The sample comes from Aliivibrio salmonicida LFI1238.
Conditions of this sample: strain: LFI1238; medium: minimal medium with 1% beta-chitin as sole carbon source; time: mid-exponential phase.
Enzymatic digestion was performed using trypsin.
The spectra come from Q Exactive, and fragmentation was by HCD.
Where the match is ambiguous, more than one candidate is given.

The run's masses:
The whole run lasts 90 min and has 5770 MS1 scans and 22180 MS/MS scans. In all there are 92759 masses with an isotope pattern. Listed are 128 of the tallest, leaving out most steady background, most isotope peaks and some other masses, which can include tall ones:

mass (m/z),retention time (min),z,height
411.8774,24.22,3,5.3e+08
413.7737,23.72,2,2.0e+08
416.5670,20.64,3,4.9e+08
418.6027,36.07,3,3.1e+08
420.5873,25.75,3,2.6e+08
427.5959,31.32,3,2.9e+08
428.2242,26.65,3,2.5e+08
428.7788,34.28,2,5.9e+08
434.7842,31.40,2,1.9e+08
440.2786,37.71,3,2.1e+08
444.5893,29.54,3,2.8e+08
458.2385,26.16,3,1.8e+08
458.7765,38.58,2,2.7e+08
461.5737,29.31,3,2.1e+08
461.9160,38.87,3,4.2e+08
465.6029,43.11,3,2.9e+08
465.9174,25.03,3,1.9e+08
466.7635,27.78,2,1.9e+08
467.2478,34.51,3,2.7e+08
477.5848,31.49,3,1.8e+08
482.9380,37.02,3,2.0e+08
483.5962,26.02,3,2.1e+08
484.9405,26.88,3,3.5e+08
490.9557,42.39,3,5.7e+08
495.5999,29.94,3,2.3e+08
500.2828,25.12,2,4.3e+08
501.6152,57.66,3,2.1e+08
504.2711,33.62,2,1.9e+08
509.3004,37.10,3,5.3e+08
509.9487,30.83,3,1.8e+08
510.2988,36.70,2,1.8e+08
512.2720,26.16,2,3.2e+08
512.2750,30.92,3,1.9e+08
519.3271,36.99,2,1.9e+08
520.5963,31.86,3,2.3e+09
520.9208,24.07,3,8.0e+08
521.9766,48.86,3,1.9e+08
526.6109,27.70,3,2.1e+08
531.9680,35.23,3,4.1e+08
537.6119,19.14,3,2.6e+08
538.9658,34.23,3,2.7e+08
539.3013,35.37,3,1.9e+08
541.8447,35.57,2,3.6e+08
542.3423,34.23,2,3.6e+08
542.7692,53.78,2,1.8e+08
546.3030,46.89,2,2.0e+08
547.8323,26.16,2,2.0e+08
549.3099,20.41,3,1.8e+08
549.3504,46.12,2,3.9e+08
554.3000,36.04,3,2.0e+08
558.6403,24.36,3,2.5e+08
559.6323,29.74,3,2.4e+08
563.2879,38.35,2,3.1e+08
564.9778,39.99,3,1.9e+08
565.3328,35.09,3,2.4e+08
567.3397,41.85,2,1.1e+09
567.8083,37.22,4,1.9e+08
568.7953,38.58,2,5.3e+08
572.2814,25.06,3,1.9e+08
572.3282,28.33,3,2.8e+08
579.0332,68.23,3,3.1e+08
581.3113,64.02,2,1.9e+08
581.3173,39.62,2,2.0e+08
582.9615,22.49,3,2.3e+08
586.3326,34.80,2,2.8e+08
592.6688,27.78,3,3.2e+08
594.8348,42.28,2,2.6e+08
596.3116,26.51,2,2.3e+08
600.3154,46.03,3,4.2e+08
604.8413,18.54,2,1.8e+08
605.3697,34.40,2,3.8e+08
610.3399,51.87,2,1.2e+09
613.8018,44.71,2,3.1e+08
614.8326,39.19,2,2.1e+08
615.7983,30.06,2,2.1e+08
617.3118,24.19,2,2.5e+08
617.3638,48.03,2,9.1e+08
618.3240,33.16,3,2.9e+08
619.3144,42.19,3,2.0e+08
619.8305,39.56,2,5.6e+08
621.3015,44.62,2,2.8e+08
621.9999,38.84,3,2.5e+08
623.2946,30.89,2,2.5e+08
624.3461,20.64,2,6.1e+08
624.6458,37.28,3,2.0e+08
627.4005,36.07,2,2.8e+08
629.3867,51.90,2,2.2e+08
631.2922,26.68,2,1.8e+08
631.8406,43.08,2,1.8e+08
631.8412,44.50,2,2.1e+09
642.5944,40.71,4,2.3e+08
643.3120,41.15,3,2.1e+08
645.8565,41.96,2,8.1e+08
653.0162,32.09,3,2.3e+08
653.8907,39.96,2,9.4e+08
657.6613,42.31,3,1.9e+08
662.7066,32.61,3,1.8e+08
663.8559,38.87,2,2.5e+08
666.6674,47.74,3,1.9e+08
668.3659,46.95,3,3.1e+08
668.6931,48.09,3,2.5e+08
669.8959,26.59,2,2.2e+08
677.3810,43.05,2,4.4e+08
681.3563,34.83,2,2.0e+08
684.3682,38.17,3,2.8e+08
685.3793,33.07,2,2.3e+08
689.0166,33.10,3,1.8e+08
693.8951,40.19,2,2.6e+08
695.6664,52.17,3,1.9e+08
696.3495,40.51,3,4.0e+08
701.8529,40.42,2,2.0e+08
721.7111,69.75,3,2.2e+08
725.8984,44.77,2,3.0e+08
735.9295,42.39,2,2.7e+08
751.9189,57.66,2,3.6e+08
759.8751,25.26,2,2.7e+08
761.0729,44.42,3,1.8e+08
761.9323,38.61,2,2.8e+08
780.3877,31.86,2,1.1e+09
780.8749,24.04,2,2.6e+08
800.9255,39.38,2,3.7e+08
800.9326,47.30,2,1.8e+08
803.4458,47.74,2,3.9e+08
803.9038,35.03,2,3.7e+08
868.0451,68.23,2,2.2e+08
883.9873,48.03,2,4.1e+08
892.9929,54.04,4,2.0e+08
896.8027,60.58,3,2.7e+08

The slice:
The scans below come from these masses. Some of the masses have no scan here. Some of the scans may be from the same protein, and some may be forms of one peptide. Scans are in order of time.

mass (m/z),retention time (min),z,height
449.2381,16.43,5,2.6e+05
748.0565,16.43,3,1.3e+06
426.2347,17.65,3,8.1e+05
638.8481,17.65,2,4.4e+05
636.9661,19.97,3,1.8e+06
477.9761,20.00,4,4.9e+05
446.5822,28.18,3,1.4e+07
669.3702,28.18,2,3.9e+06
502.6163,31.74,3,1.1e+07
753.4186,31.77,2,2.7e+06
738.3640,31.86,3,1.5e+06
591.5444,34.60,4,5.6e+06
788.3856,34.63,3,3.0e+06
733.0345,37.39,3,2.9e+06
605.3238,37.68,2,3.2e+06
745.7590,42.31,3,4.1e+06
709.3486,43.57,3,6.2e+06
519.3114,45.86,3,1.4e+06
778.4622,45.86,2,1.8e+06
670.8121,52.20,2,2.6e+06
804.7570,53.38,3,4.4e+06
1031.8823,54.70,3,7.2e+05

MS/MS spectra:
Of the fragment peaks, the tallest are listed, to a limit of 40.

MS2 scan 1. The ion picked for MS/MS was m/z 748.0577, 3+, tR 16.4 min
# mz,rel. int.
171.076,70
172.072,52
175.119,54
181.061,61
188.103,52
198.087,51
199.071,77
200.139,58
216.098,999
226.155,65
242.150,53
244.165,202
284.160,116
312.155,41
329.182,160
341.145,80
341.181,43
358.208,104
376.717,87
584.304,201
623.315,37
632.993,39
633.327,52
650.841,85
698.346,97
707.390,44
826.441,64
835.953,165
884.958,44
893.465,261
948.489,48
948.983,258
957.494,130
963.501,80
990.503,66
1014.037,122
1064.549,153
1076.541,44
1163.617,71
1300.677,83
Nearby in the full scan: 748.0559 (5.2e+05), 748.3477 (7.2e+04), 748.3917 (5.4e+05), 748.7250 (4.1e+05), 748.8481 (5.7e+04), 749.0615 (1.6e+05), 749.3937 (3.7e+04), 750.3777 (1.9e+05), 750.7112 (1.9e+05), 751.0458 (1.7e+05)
Top hit: TNIQDGSILHVTHKNPENPK
Certainty: 99%
From: Transferase (VSAL_I0085, B6EP31)
Peak labels: 216.098 (b2) | 893.465 (y16^2) | 948.983 (y17-17^2) | 244.165 (y2) | 584.304 (y5) | 835.953 (y15^2) | 329.182 (b3) | 1064.549 (y9) | 957.494 (y17^2) | 1014.037 (y18^2) | 358.208 (y3) | 698.346 (y6) | 650.841 (y11^2) | 1300.677 (y11) | 341.145 (internal NPE) | 963.501 (y8) | 199.071 (b2-17) | 1163.617 (y10) | 226.155 (y2-18) | 826.441 (y7) | 242.150 (internal IQ) | 188.103 (a2) | 198.087 (b2-18) | 948.489 (y17-18^2) | 707.390 (y12^2) | 884.958 (y16-17^2) | 341.181 (y3-17) | 312.155 (b3-17)

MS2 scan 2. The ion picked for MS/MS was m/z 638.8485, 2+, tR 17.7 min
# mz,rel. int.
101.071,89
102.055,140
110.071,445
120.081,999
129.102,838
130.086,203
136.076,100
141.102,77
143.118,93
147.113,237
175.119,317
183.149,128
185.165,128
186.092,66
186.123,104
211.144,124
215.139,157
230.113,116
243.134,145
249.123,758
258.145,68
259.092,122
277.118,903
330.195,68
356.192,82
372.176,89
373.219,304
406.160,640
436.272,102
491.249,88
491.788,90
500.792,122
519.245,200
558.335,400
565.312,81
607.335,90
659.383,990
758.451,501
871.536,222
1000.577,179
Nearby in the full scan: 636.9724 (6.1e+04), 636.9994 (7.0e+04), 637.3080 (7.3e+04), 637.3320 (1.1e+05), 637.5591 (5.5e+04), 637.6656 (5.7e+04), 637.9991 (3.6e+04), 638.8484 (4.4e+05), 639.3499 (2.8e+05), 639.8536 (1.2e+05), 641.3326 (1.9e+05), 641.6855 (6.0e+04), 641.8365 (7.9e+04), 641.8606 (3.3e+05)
Top hit: FEELVTGKPTR
Certainty: 99%
From: dTDP-4-dehydrorhamnose 3,5-epimerase (rmlC, B6EHC9)
Peak labels: 120.081 (immonium F) | 659.383 (y6) | 277.118 (b2) | 249.123 (a2) | 406.160 (b3) | 758.451 (y7) | 558.335 (y5) | 175.119 (y1) | 373.219 (y3) | 871.536 (y8) | 519.245 (b4) | 1000.577 (y9) | 215.139 (internal EL-28) | 243.134 (internal EL) | 102.055 (immonium E) | 259.092 (internal EE) | 500.792 (y9^2) | 186.123 (internal GK) | 436.272 (y8^2) | 491.788 (y9-18^2) | 372.176 (internal EEL) | 491.249 (a4) | 356.192 (y3-17) | 565.312 (y10^2) | 330.195 (y6^2) | 258.145 (internal VTG)

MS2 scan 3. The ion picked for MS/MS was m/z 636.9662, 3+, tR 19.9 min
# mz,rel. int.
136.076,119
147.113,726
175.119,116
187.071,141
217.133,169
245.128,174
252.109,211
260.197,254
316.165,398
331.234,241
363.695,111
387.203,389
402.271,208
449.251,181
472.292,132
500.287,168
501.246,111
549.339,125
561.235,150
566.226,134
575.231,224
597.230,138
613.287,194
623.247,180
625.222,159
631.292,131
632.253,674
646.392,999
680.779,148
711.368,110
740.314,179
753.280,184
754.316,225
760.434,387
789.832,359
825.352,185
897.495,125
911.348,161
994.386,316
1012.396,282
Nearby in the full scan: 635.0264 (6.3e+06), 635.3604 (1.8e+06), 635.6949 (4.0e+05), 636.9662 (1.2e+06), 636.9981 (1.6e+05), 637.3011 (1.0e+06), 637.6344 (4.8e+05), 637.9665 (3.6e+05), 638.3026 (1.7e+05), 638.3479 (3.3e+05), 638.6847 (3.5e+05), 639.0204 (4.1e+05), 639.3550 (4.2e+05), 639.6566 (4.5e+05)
Top hit: AGEDDHQSATHNPFAALK
Certainty: 99%
From: Putative HNH nuclease YajD (VSAL_I1247, B6EJY5)
Peak labels: 646.392 (y6) | 147.113 (y1) | 632.253 (b12^2) | 316.165 (internal PFA) | 387.203 (internal PFAA) | 760.434 (y7) | 789.832 (b15^2) | 994.386 (b10-18) | 1012.396 (b10) | 260.197 (y2) | 331.234 (y3) | 754.316 (b14^2) | 575.231 (b11^2) | 252.109 (internal HN) | 402.271 (y4) | 613.287 (y17^3) | 825.352 (b16^2) | 753.280 (b7) | 449.251 (y8^2) | 623.247 (b12-18^2) | 245.128 (internal PF) | 217.133 (internal PF-28) | 500.287 (internal PFAAL) | 911.348 (b9) | 625.222 (b6) | 680.779 (b13^2) | 187.071 (internal GE) | 597.230 (a6) | 566.226 (b11-18^2) | 631.292 (precursor-17^3) | 549.339 (y5) | 897.495 (y8) | 711.368 (y13^2)

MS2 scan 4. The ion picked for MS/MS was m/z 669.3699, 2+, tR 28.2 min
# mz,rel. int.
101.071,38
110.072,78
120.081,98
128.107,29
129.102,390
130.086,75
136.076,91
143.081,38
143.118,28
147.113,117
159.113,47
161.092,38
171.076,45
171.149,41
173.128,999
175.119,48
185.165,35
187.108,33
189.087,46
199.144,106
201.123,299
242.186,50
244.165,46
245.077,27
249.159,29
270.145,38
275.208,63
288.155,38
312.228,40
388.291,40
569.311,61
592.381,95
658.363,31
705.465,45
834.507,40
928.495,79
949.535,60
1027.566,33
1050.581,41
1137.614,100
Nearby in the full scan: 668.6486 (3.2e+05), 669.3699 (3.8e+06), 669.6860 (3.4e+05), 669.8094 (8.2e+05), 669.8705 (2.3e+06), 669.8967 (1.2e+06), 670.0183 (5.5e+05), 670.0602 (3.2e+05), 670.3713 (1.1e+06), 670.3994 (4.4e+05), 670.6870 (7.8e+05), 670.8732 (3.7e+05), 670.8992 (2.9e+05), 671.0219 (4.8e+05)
Top hit: SLSTDEIGFLKK
Certainty: 99%
From: Transferase (VSAL_I0085, B6EP31)
Peak labels: 173.128 (a2) | 129.102 (y1-18) | 201.123 (b2) | 147.113 (y1) | 1137.614 (y10) | 120.081 (immonium F) | 592.381 (y5) | 130.086 (y1-17) | 275.208 (y2) | 569.311 (y10^2) | 949.535 (y8) | 242.186 (internal LK) | 189.087 (internal ST) | 171.076 (internal ST-18) | 705.465 (y6) | 1050.581 (y9) | 388.291 (y3) | 834.507 (y7) | 270.145 (b3-18) | 288.155 (b3) | 161.092 (internal ST-28) | 245.077 (internal DE)

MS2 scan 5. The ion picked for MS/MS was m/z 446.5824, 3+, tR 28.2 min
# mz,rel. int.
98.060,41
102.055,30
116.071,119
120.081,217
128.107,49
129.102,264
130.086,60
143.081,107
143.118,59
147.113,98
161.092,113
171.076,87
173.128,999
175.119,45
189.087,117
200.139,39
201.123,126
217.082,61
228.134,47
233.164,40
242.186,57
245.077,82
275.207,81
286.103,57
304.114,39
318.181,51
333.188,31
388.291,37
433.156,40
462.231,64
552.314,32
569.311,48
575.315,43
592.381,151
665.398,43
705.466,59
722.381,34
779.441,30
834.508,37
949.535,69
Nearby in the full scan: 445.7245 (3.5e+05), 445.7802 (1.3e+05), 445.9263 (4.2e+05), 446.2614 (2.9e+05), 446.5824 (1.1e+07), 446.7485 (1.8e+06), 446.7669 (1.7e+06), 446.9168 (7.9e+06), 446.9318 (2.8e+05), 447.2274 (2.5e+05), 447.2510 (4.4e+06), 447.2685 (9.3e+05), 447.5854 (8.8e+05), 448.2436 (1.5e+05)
Same neutral mass as scan 4, in a different charge state and at about the same time. The peaks in common include scan 4's y1, y2, y3, y5, y6, y7, y8 and y10^2.
Top hit: SLSTDEIGFLKK
Certainty: 99%
From: Transferase (VSAL_I0085, B6EP31)
Peak labels: 173.128 (a2) | 129.102 (y1-18) | 120.081 (immonium F) | 592.381 (y5) | 201.123 (b2) | 189.087 (internal ST) | 161.092 (internal ST-28) | 147.113 (y1) | 171.076 (internal ST-18) | 245.077 (internal DE) | 275.207 (y2) | 949.535 (y8) | 217.082 (internal TD) | 130.086 (y1-17) | 705.466 (y6) | 242.186 (internal LK) | 286.103 (internal STD-18) | 318.181 (internal IGF) | 569.311 (y10^2) | 433.156 (internal STDE) | 304.114 (internal STD) | 388.291 (y3) | 834.508 (y7) | 102.055 (immonium E)

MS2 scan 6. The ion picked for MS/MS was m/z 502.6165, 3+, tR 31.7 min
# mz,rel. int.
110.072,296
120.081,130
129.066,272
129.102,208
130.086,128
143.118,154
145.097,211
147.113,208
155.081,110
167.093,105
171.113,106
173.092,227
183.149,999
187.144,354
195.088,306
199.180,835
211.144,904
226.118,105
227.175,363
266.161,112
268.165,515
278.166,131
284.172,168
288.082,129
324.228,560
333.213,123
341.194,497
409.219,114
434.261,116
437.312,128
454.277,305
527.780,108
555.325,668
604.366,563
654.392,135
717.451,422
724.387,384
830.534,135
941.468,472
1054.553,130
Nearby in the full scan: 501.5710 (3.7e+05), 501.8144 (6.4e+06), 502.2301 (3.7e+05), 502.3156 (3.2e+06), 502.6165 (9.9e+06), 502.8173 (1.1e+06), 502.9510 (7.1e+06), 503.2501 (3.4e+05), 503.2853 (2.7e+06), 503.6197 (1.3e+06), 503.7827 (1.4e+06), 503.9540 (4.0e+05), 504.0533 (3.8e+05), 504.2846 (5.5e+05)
Top hit: GAPLLIGDDVTIGHK
Certainty: 99%
From: Transferase (VSAL_I0085, B6EP31)
Peak labels: 555.325 (y5) | 324.228 (internal PLL) | 341.194 (y3) | 941.468 (y9) | 454.277 (y4) | 110.072 (immonium H) | 129.066 (b2) | 129.102 (y1-18) | 147.113 (y1) | 284.172 (y2) | 654.392 (y6) | 278.166 (y5^2) | 1054.553 (y10) | 288.082 (internal GDD) | 130.086 (y1-17) | 437.312 (internal PLLI) | 409.219 (internal TIGH) | 266.161 (y2-18) | 527.780 (y10^2) | 226.118 (b3)
Apparently also in the isolation window: ATILGLTSVK [z=2] - 173.092 (b2) | 333.213 (y3) | 434.261 (y4) | 604.366 (y6) | 717.451 (y7) | 830.534 (y8)

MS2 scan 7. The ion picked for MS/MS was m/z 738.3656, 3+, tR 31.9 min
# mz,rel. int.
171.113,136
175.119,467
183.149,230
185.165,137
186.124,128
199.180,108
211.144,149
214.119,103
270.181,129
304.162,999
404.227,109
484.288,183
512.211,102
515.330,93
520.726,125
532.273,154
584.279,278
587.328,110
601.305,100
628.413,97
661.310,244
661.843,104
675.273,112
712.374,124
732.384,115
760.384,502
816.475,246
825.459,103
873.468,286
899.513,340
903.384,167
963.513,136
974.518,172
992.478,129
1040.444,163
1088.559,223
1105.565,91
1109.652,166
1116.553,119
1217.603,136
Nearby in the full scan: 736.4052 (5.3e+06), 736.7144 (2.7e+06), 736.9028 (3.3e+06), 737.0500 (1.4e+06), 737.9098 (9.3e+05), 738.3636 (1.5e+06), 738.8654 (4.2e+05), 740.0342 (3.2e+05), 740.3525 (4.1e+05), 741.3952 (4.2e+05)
Top hit: SGETHYIDHPLM[Oxidation]GMIIQVR
Certainty: 95%
From: Peptidoglycan-binding protein CsiV (VSAL_II0697, B6ERW7)
Peak labels: 175.119 (y1) | 899.513 (y8-64) | 816.475 (y7) | 903.384 (b8) | 1109.652 (y10-64) | 1040.444 (b9) | 963.513 (y8) | 520.726 (b9^2) | 675.273 (b6) | 587.328 (y10^2) | 512.211 (b5) | 628.413 (y5) | 515.330 (y4)

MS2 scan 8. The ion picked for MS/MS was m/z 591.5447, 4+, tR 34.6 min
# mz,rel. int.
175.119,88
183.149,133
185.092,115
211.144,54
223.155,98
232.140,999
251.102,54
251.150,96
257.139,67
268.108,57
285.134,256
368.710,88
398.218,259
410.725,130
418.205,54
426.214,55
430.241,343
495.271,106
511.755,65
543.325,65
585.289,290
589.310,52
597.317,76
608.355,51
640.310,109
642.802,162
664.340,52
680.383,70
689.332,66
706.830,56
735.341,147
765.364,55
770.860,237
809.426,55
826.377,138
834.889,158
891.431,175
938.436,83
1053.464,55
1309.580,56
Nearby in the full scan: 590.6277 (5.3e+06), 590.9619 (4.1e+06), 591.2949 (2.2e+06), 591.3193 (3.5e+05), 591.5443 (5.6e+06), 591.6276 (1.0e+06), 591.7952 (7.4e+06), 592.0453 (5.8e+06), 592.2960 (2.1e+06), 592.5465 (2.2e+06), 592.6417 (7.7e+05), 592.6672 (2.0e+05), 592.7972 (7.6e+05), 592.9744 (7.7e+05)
Top hit: SPIFHIQAGQDFSDRFVADGR
Certainty: 99%
From: Peptidoglycan-binding protein CsiV (VSAL_II0697, B6ERW7)
Peak labels: 232.140 (y2) | 585.289 (y10^2) | 398.218 (internal IFH) | 285.134 (internal FH) | 770.860 (y14^2) | 891.431 (y16^2) | 642.802 (y11^2) | 834.889 (y15^2) | 735.341 (y13^2) | 826.377 (y15-17^2) | 183.149 (internal PI-28) | 410.725 (y7^2) | 185.092 (b2) | 640.310 (y17^3) | 495.271 (internal PIFH) | 223.155 (internal HI-28) | 251.150 (internal HI) | 175.119 (y1) | 257.139 (internal FH-28) | 689.332 (y18^3) | 511.755 (y9^2) | 706.830 (y12^2) | 211.144 (internal PI) | 418.205 (y4) | 664.340 (y6) | 608.355 (internal PIFHI)
Apparently also in the isolation window: AGLGM[Oxidation]MDGVLEHIPSAR [z=3] - 430.241 (y4) | 543.325 (y5) | 680.383 (y6) | 809.426 (y7)

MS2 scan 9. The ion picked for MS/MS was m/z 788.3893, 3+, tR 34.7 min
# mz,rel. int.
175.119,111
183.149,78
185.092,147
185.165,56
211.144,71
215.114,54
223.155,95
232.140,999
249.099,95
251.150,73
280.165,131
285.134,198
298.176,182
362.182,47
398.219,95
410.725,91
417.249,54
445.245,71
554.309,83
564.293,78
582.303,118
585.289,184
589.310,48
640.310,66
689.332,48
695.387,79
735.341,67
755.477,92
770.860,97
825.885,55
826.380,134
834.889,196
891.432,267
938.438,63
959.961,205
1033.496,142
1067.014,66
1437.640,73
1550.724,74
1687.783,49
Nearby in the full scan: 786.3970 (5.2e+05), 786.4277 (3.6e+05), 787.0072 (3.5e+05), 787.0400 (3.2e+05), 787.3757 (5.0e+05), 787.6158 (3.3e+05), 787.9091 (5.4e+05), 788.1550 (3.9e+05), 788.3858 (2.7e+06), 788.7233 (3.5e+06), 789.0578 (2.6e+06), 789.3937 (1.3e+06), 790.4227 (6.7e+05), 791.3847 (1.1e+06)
Same neutral mass as scan 8, in a different charge state and at about the same time. The peaks in common include scan 8's y2, y7^2, y10^2, y13^2, y14^2, y15^2, y16^2 and y18^3.
Top hit: SPIFHIQAGQDFSDRFVADGR
Certainty: 99%
From: Peptidoglycan-binding protein CsiV (VSAL_II0697, B6ERW7)
Peak labels: 232.140 (y2) | 891.432 (y16^2) | 959.961 (y17^2) | 285.134 (internal FH) | 834.889 (y15^2) | 585.289 (y10^2) | 298.176 (b3) | 185.092 (b2) | 1033.496 (y18^2) | 826.380 (y15-17^2) | 280.165 (b3-18) | 582.303 (b5) | 175.119 (y1) | 770.860 (y14^2) | 398.219 (internal IFH) | 223.155 (internal HI-28) | 410.725 (y7^2) | 554.309 (a5) | 695.387 (b6) | 183.149 (internal PI-28) | 564.293 (b5-18) | 251.150 (internal HI) | 445.245 (b4) | 211.144 (internal PI) | 735.341 (y13^2) | 825.885 (y15-18^2) | 417.249 (a4) | 215.114 (y2-17) | 689.332 (y18^3)

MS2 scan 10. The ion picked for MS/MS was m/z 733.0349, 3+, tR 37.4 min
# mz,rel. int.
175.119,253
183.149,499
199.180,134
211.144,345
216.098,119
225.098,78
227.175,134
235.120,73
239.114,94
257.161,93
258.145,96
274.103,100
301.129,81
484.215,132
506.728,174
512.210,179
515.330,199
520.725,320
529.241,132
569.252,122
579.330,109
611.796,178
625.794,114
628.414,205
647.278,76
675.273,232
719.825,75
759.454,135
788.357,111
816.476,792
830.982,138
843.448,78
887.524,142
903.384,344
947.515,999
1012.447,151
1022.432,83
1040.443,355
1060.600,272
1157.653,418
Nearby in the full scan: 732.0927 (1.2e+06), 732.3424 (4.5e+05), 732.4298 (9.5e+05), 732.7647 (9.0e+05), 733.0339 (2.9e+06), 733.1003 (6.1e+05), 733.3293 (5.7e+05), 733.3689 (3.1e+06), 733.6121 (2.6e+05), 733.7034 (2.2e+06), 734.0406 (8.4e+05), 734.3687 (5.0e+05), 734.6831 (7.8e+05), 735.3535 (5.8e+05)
Relative to scan 7, this peptide measures about 15.99 Da lighter. Shared peaks include scan 7's b6, b8, b9, b9^2, y1, y4, y5 and y7. Moved by the same mass, divided by the ion's charge: that scan's y8 to 947.515, y10^2 to 579.330.
Top hit: SGETHYIDHPLMGMIIQVR
Certainty: 99%
From: Peptidoglycan-binding protein CsiV (VSAL_II0697, B6ERW7)
Peak labels: 947.515 (y8) | 816.476 (y7) | 183.149 (internal PL-28) | 1157.653 (y10) | 1040.443 (b9) | 211.144 (internal PL) | 903.384 (b8) | 520.725 (b9^2) | 1060.600 (y9) | 175.119 (y1) | 675.273 (b6) | 628.414 (y5) | 515.330 (y4) | 512.210 (b5) | 1012.447 (a9) | 759.454 (y6) | 227.175 (internal II) | 199.180 (internal II-28) | 484.215 (a5) | 529.241 (internal HYID) | 569.252 (b10^2) | 625.794 (b11^2) | 788.357 (b7) | 579.330 (y10^2) | 274.103 (b3) | 239.114 (internal TH) | 257.161 (y2-17) | 1022.432 (b9-18) | 301.129 (internal HY) | 843.448 (y14^2) | 647.278 (a6) | 719.825 (b13^2) | 235.120 (internal HP)

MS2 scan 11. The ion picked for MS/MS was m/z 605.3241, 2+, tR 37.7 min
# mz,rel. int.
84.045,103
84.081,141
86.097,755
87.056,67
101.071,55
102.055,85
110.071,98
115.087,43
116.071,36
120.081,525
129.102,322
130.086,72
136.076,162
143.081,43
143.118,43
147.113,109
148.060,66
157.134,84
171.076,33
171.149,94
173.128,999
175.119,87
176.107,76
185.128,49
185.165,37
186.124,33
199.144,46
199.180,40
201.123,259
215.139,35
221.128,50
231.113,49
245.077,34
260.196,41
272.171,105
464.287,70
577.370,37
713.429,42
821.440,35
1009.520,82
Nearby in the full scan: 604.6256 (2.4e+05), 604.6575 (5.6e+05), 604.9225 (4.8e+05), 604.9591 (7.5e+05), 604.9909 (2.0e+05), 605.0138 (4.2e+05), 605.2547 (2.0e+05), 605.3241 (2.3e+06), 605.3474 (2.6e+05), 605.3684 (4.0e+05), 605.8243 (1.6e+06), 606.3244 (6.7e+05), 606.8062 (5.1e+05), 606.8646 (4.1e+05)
Relative to scan 4, the neutral mass is about 128.09 Da lighter. Recurring here: that scan's b2 and y1. Moved by the same mass: scan 4's y3 to 260.196 (y2 here), y5 to 464.287 (y4 here), y6 to 577.370 (y5 here), y8 to 821.440 (y7 here), y10 to 1009.520 (y9 here).
Top hit: SLSTDEIGFLK
Certainty: 99%
From: Transferase (VSAL_I0085, B6EP31)
Peak labels: 173.128 (a2) | 86.097 (immonium L/I) | 120.081 (immonium F) | 129.102 (y1-18) | 201.123 (b2) | 84.081 (immonium K-17) | 147.113 (y1) | 84.045 (immonium E-18) | 102.055 (immonium E) | 1009.520 (y9) | 130.086 (y1-17) | 464.287 (y4) | 260.196 (y2) | 577.370 (y5) | 821.440 (y7) | 245.077 (internal DE)

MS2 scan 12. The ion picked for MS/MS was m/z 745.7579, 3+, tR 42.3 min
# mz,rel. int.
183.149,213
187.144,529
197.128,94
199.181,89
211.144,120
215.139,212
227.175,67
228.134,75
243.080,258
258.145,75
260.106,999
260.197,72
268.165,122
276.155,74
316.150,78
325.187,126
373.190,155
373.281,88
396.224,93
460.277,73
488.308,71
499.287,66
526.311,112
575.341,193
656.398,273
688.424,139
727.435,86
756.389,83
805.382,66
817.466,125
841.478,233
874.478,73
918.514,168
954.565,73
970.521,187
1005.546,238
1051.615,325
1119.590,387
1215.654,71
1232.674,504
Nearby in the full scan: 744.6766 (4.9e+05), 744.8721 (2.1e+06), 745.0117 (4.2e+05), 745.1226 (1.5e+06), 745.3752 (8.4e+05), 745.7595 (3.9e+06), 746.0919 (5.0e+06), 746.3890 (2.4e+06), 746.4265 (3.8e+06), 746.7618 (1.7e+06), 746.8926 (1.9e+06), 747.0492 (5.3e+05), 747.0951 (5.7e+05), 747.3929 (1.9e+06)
Top hit: TIADAKADLALTPLNAPVAIEK
Certainty: 90%
From: Peptidoglycan-binding protein CsiV (VSAL_II0697, B6ERW7)
Peak labels: 187.144 (a2) | 1051.615 (y10) | 656.398 (y6) | 841.478 (y8) | 215.139 (b2) | 970.521 (b10) | 325.187 (internal PLN) | 268.165 (b3-18) | 526.311 (y10^2) | 197.128 (b2-18) | 396.224 (internal PLNA) | 727.435 (y7) | 258.145 (y2-18) | 276.155 (y2) | 460.277 (y4) | 954.565 (y9)
Apparently also in the isolation window: MQLNSTEISDLIK [z=2] - 260.106 (b2) | 260.197 (y2) | 373.190 (b3) | 373.281 (y3) | 488.308 (y4) | 575.341 (y5) | 688.424 (y6) | 817.466 (y7) | 918.514 (y8) | 1005.546 (y9) | 1119.590 (y10) | 1232.674 (y11)

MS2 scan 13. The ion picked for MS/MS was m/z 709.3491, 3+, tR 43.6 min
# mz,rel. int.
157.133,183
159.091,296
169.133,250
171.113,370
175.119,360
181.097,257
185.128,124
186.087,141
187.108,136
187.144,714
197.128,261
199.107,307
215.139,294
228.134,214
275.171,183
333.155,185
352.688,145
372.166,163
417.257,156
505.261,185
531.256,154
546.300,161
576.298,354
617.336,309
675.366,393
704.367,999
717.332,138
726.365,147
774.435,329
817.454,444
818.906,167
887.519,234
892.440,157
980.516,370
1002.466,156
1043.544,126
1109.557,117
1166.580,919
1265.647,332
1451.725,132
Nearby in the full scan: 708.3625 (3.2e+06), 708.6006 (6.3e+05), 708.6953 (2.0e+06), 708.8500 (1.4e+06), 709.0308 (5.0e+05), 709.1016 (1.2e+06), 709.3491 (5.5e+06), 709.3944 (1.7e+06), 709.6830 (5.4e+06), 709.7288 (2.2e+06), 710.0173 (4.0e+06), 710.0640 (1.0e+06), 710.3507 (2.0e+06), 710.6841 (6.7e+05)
Top hit: GSPTFGQWVGEYLSAENKR
Certainty: 99%
From: dTDP-4-dehydrorhamnose 3,5-epimerase (rmlC, B6EHC9)
Peak labels: 704.367 (y6) | 1166.580 (y10) | 817.454 (y7) | 171.113 (internal PT-28) | 980.516 (y8) | 175.119 (y1) | 1265.647 (y11) | 617.336 (y5) | 199.107 (internal PT) | 159.091 (immonium W) | 181.097 (internal PT-18) | 333.155 (internal FGQ) | 818.906 (y14^2) | 372.166 (internal GQW) | 546.300 (y4) | 892.440 (y15^2) | 417.257 (y3) | 531.256 (internal PTFGQ) | 726.365 (y12^2) | 352.688 (y6^2) | 186.087 (internal GQ) | 717.332 (internal PTFGQW) | 1451.725 (y12) | 1109.557 (y9)
Apparently also in the isolation window: GAVDTAEKLSAPVIVVATEAGK [z=3] - 228.134 (b3) | 275.171 (y3) | 505.261 (y5) | 576.298 (y6) | 675.366 (y7) | 774.435 (y8) | 887.519 (y9)

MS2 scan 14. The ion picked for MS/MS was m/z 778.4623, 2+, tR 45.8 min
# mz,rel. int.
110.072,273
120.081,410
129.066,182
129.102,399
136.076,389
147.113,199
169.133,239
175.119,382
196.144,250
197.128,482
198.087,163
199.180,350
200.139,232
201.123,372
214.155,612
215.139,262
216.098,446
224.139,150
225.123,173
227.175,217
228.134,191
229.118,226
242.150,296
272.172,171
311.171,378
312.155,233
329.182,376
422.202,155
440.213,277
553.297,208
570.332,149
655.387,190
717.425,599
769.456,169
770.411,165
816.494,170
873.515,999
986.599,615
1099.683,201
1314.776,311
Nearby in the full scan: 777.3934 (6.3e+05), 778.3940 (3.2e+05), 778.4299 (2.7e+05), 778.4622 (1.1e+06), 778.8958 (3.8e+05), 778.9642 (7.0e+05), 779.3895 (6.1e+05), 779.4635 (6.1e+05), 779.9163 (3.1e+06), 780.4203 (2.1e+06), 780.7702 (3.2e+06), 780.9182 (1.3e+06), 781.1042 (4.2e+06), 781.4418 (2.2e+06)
Top hit: QISQLLGVGVATITR
Certainty: 99%
From: Trp operon repressor homolog (trpR, B6EGC9)
Peak labels: 873.515 (y9) | 986.599 (y10) | 214.155 (a2) | 717.425 (y7) | 197.128 (internal TI-18) | 216.098 (internal SQ) | 175.119 (y1) | 311.171 (b3-18) | 329.182 (b3) | 201.123 (internal IS) | 199.180 (internal LL-28) | 1314.776 (y13) | 242.150 (b2) | 440.213 (b4-17) | 215.139 (internal TI) | 312.155 (b3-17) | 227.175 (internal LL) | 553.297 (b5-17) | 1099.683 (y11) | 228.134 (internal GVA) | 225.123 (b2-17) | 816.494 (y8) | 769.456 (precursor-18^2) | 198.087 (internal SQ-18) | 224.139 (b2-18)

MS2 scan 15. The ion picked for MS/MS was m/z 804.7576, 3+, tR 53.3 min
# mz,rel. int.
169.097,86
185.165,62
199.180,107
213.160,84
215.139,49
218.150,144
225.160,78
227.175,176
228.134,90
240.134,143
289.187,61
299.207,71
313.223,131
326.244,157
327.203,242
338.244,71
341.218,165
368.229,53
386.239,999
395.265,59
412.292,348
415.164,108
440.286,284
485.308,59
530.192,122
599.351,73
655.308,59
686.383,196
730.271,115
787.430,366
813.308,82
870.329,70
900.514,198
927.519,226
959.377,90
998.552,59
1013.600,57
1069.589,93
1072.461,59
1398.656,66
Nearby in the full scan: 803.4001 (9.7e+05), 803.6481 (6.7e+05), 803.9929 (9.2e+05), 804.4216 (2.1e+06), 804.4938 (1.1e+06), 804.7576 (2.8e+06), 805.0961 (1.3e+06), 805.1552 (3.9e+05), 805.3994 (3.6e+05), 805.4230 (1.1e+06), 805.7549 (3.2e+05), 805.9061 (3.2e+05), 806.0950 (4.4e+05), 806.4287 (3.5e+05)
Top hit: no peptide assigned

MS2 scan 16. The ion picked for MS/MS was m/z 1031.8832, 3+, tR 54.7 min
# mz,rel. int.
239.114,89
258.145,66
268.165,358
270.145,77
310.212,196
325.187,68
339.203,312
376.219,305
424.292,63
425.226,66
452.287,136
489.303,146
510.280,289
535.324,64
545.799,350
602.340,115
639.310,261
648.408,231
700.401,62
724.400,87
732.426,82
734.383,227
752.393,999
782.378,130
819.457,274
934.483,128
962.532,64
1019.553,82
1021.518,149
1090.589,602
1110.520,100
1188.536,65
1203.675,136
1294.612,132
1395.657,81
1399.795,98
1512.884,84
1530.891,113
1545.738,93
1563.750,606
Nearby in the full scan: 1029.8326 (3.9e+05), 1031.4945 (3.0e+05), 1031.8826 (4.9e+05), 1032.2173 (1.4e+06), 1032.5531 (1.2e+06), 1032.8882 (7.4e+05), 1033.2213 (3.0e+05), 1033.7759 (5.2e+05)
Top hit: no peptide assigned

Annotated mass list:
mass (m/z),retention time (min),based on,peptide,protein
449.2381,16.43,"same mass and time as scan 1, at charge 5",TNIQDGSILHVTHKNPENPK,Transferase (B6EP31)
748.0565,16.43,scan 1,TNIQDGSILHVTHKNPENPK,Transferase (B6EP31)
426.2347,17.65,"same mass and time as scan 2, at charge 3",FEELVTGKPTR,rmlC
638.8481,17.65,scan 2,FEELVTGKPTR,rmlC
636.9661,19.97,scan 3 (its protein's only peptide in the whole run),AGEDDHQSATHNPFAALK,Putative HNH nuclease YajD (B6EJY5) (rests on one peptide)
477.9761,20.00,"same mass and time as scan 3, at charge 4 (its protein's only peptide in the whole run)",AGEDDHQSATHNPFAALK,Putative HNH nuclease YajD (B6EJY5) (rests on one peptide)
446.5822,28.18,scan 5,SLSTDEIGFLKK,Transferase (B6EP31)
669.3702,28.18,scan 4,SLSTDEIGFLKK,Transferase (B6EP31)
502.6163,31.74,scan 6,GAPLLIGDDVTIGHK,Transferase (B6EP31)
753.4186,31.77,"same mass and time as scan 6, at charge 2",GAPLLIGDDVTIGHK,Transferase (B6EP31)
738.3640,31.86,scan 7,SGETHYIDHPLM[Oxidation]GMIIQVR,Peptidoglycan-binding protein CsiV (B6ERW7)
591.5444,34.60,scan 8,SPIFHIQAGQDFSDRFVADGR,Peptidoglycan-binding protein CsiV (B6ERW7)
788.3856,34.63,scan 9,SPIFHIQAGQDFSDRFVADGR,Peptidoglycan-binding protein CsiV (B6ERW7)
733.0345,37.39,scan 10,SGETHYIDHPLMGMIIQVR,Peptidoglycan-binding protein CsiV (B6ERW7)
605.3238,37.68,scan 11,SLSTDEIGFLK,Transferase (B6EP31)
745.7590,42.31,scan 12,TIADAKADLALTPLNAPVAIEK,Peptidoglycan-binding protein CsiV (B6ERW7)
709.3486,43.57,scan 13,GSPTFGQWVGEYLSAENKR,rmlC
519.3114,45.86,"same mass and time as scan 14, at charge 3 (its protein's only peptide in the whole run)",QISQLLGVGVATITR,trpR (rests on one peptide)
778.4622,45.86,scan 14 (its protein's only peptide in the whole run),QISQLLGVGVATITR,trpR (rests on one peptide)
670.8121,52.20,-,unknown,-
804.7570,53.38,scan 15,unknown,-
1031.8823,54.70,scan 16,unknown,-

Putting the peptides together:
- Scans 1, 4, 5, 6 and 11: 4 peptides of Transferase (VSAL_I0085, B6EP31). These scans cover residues 58-92 and 152-163 of its 181 residues.
- Scans 2 and 13: 2 peptides of dTDP-4-dehydrorhamnose 3,5-epimerase (rmlC, B6EHC9). These scans cover residues 35-45 and 91-109 of its 184 residues.
- Scans 7, 8, 9, 10 and 12: 3 peptides of Peptidoglycan-binding protein CsiV (VSAL_II0697, B6ERW7). These scans cover residues 108-150 and 276-294 of its 296 residues.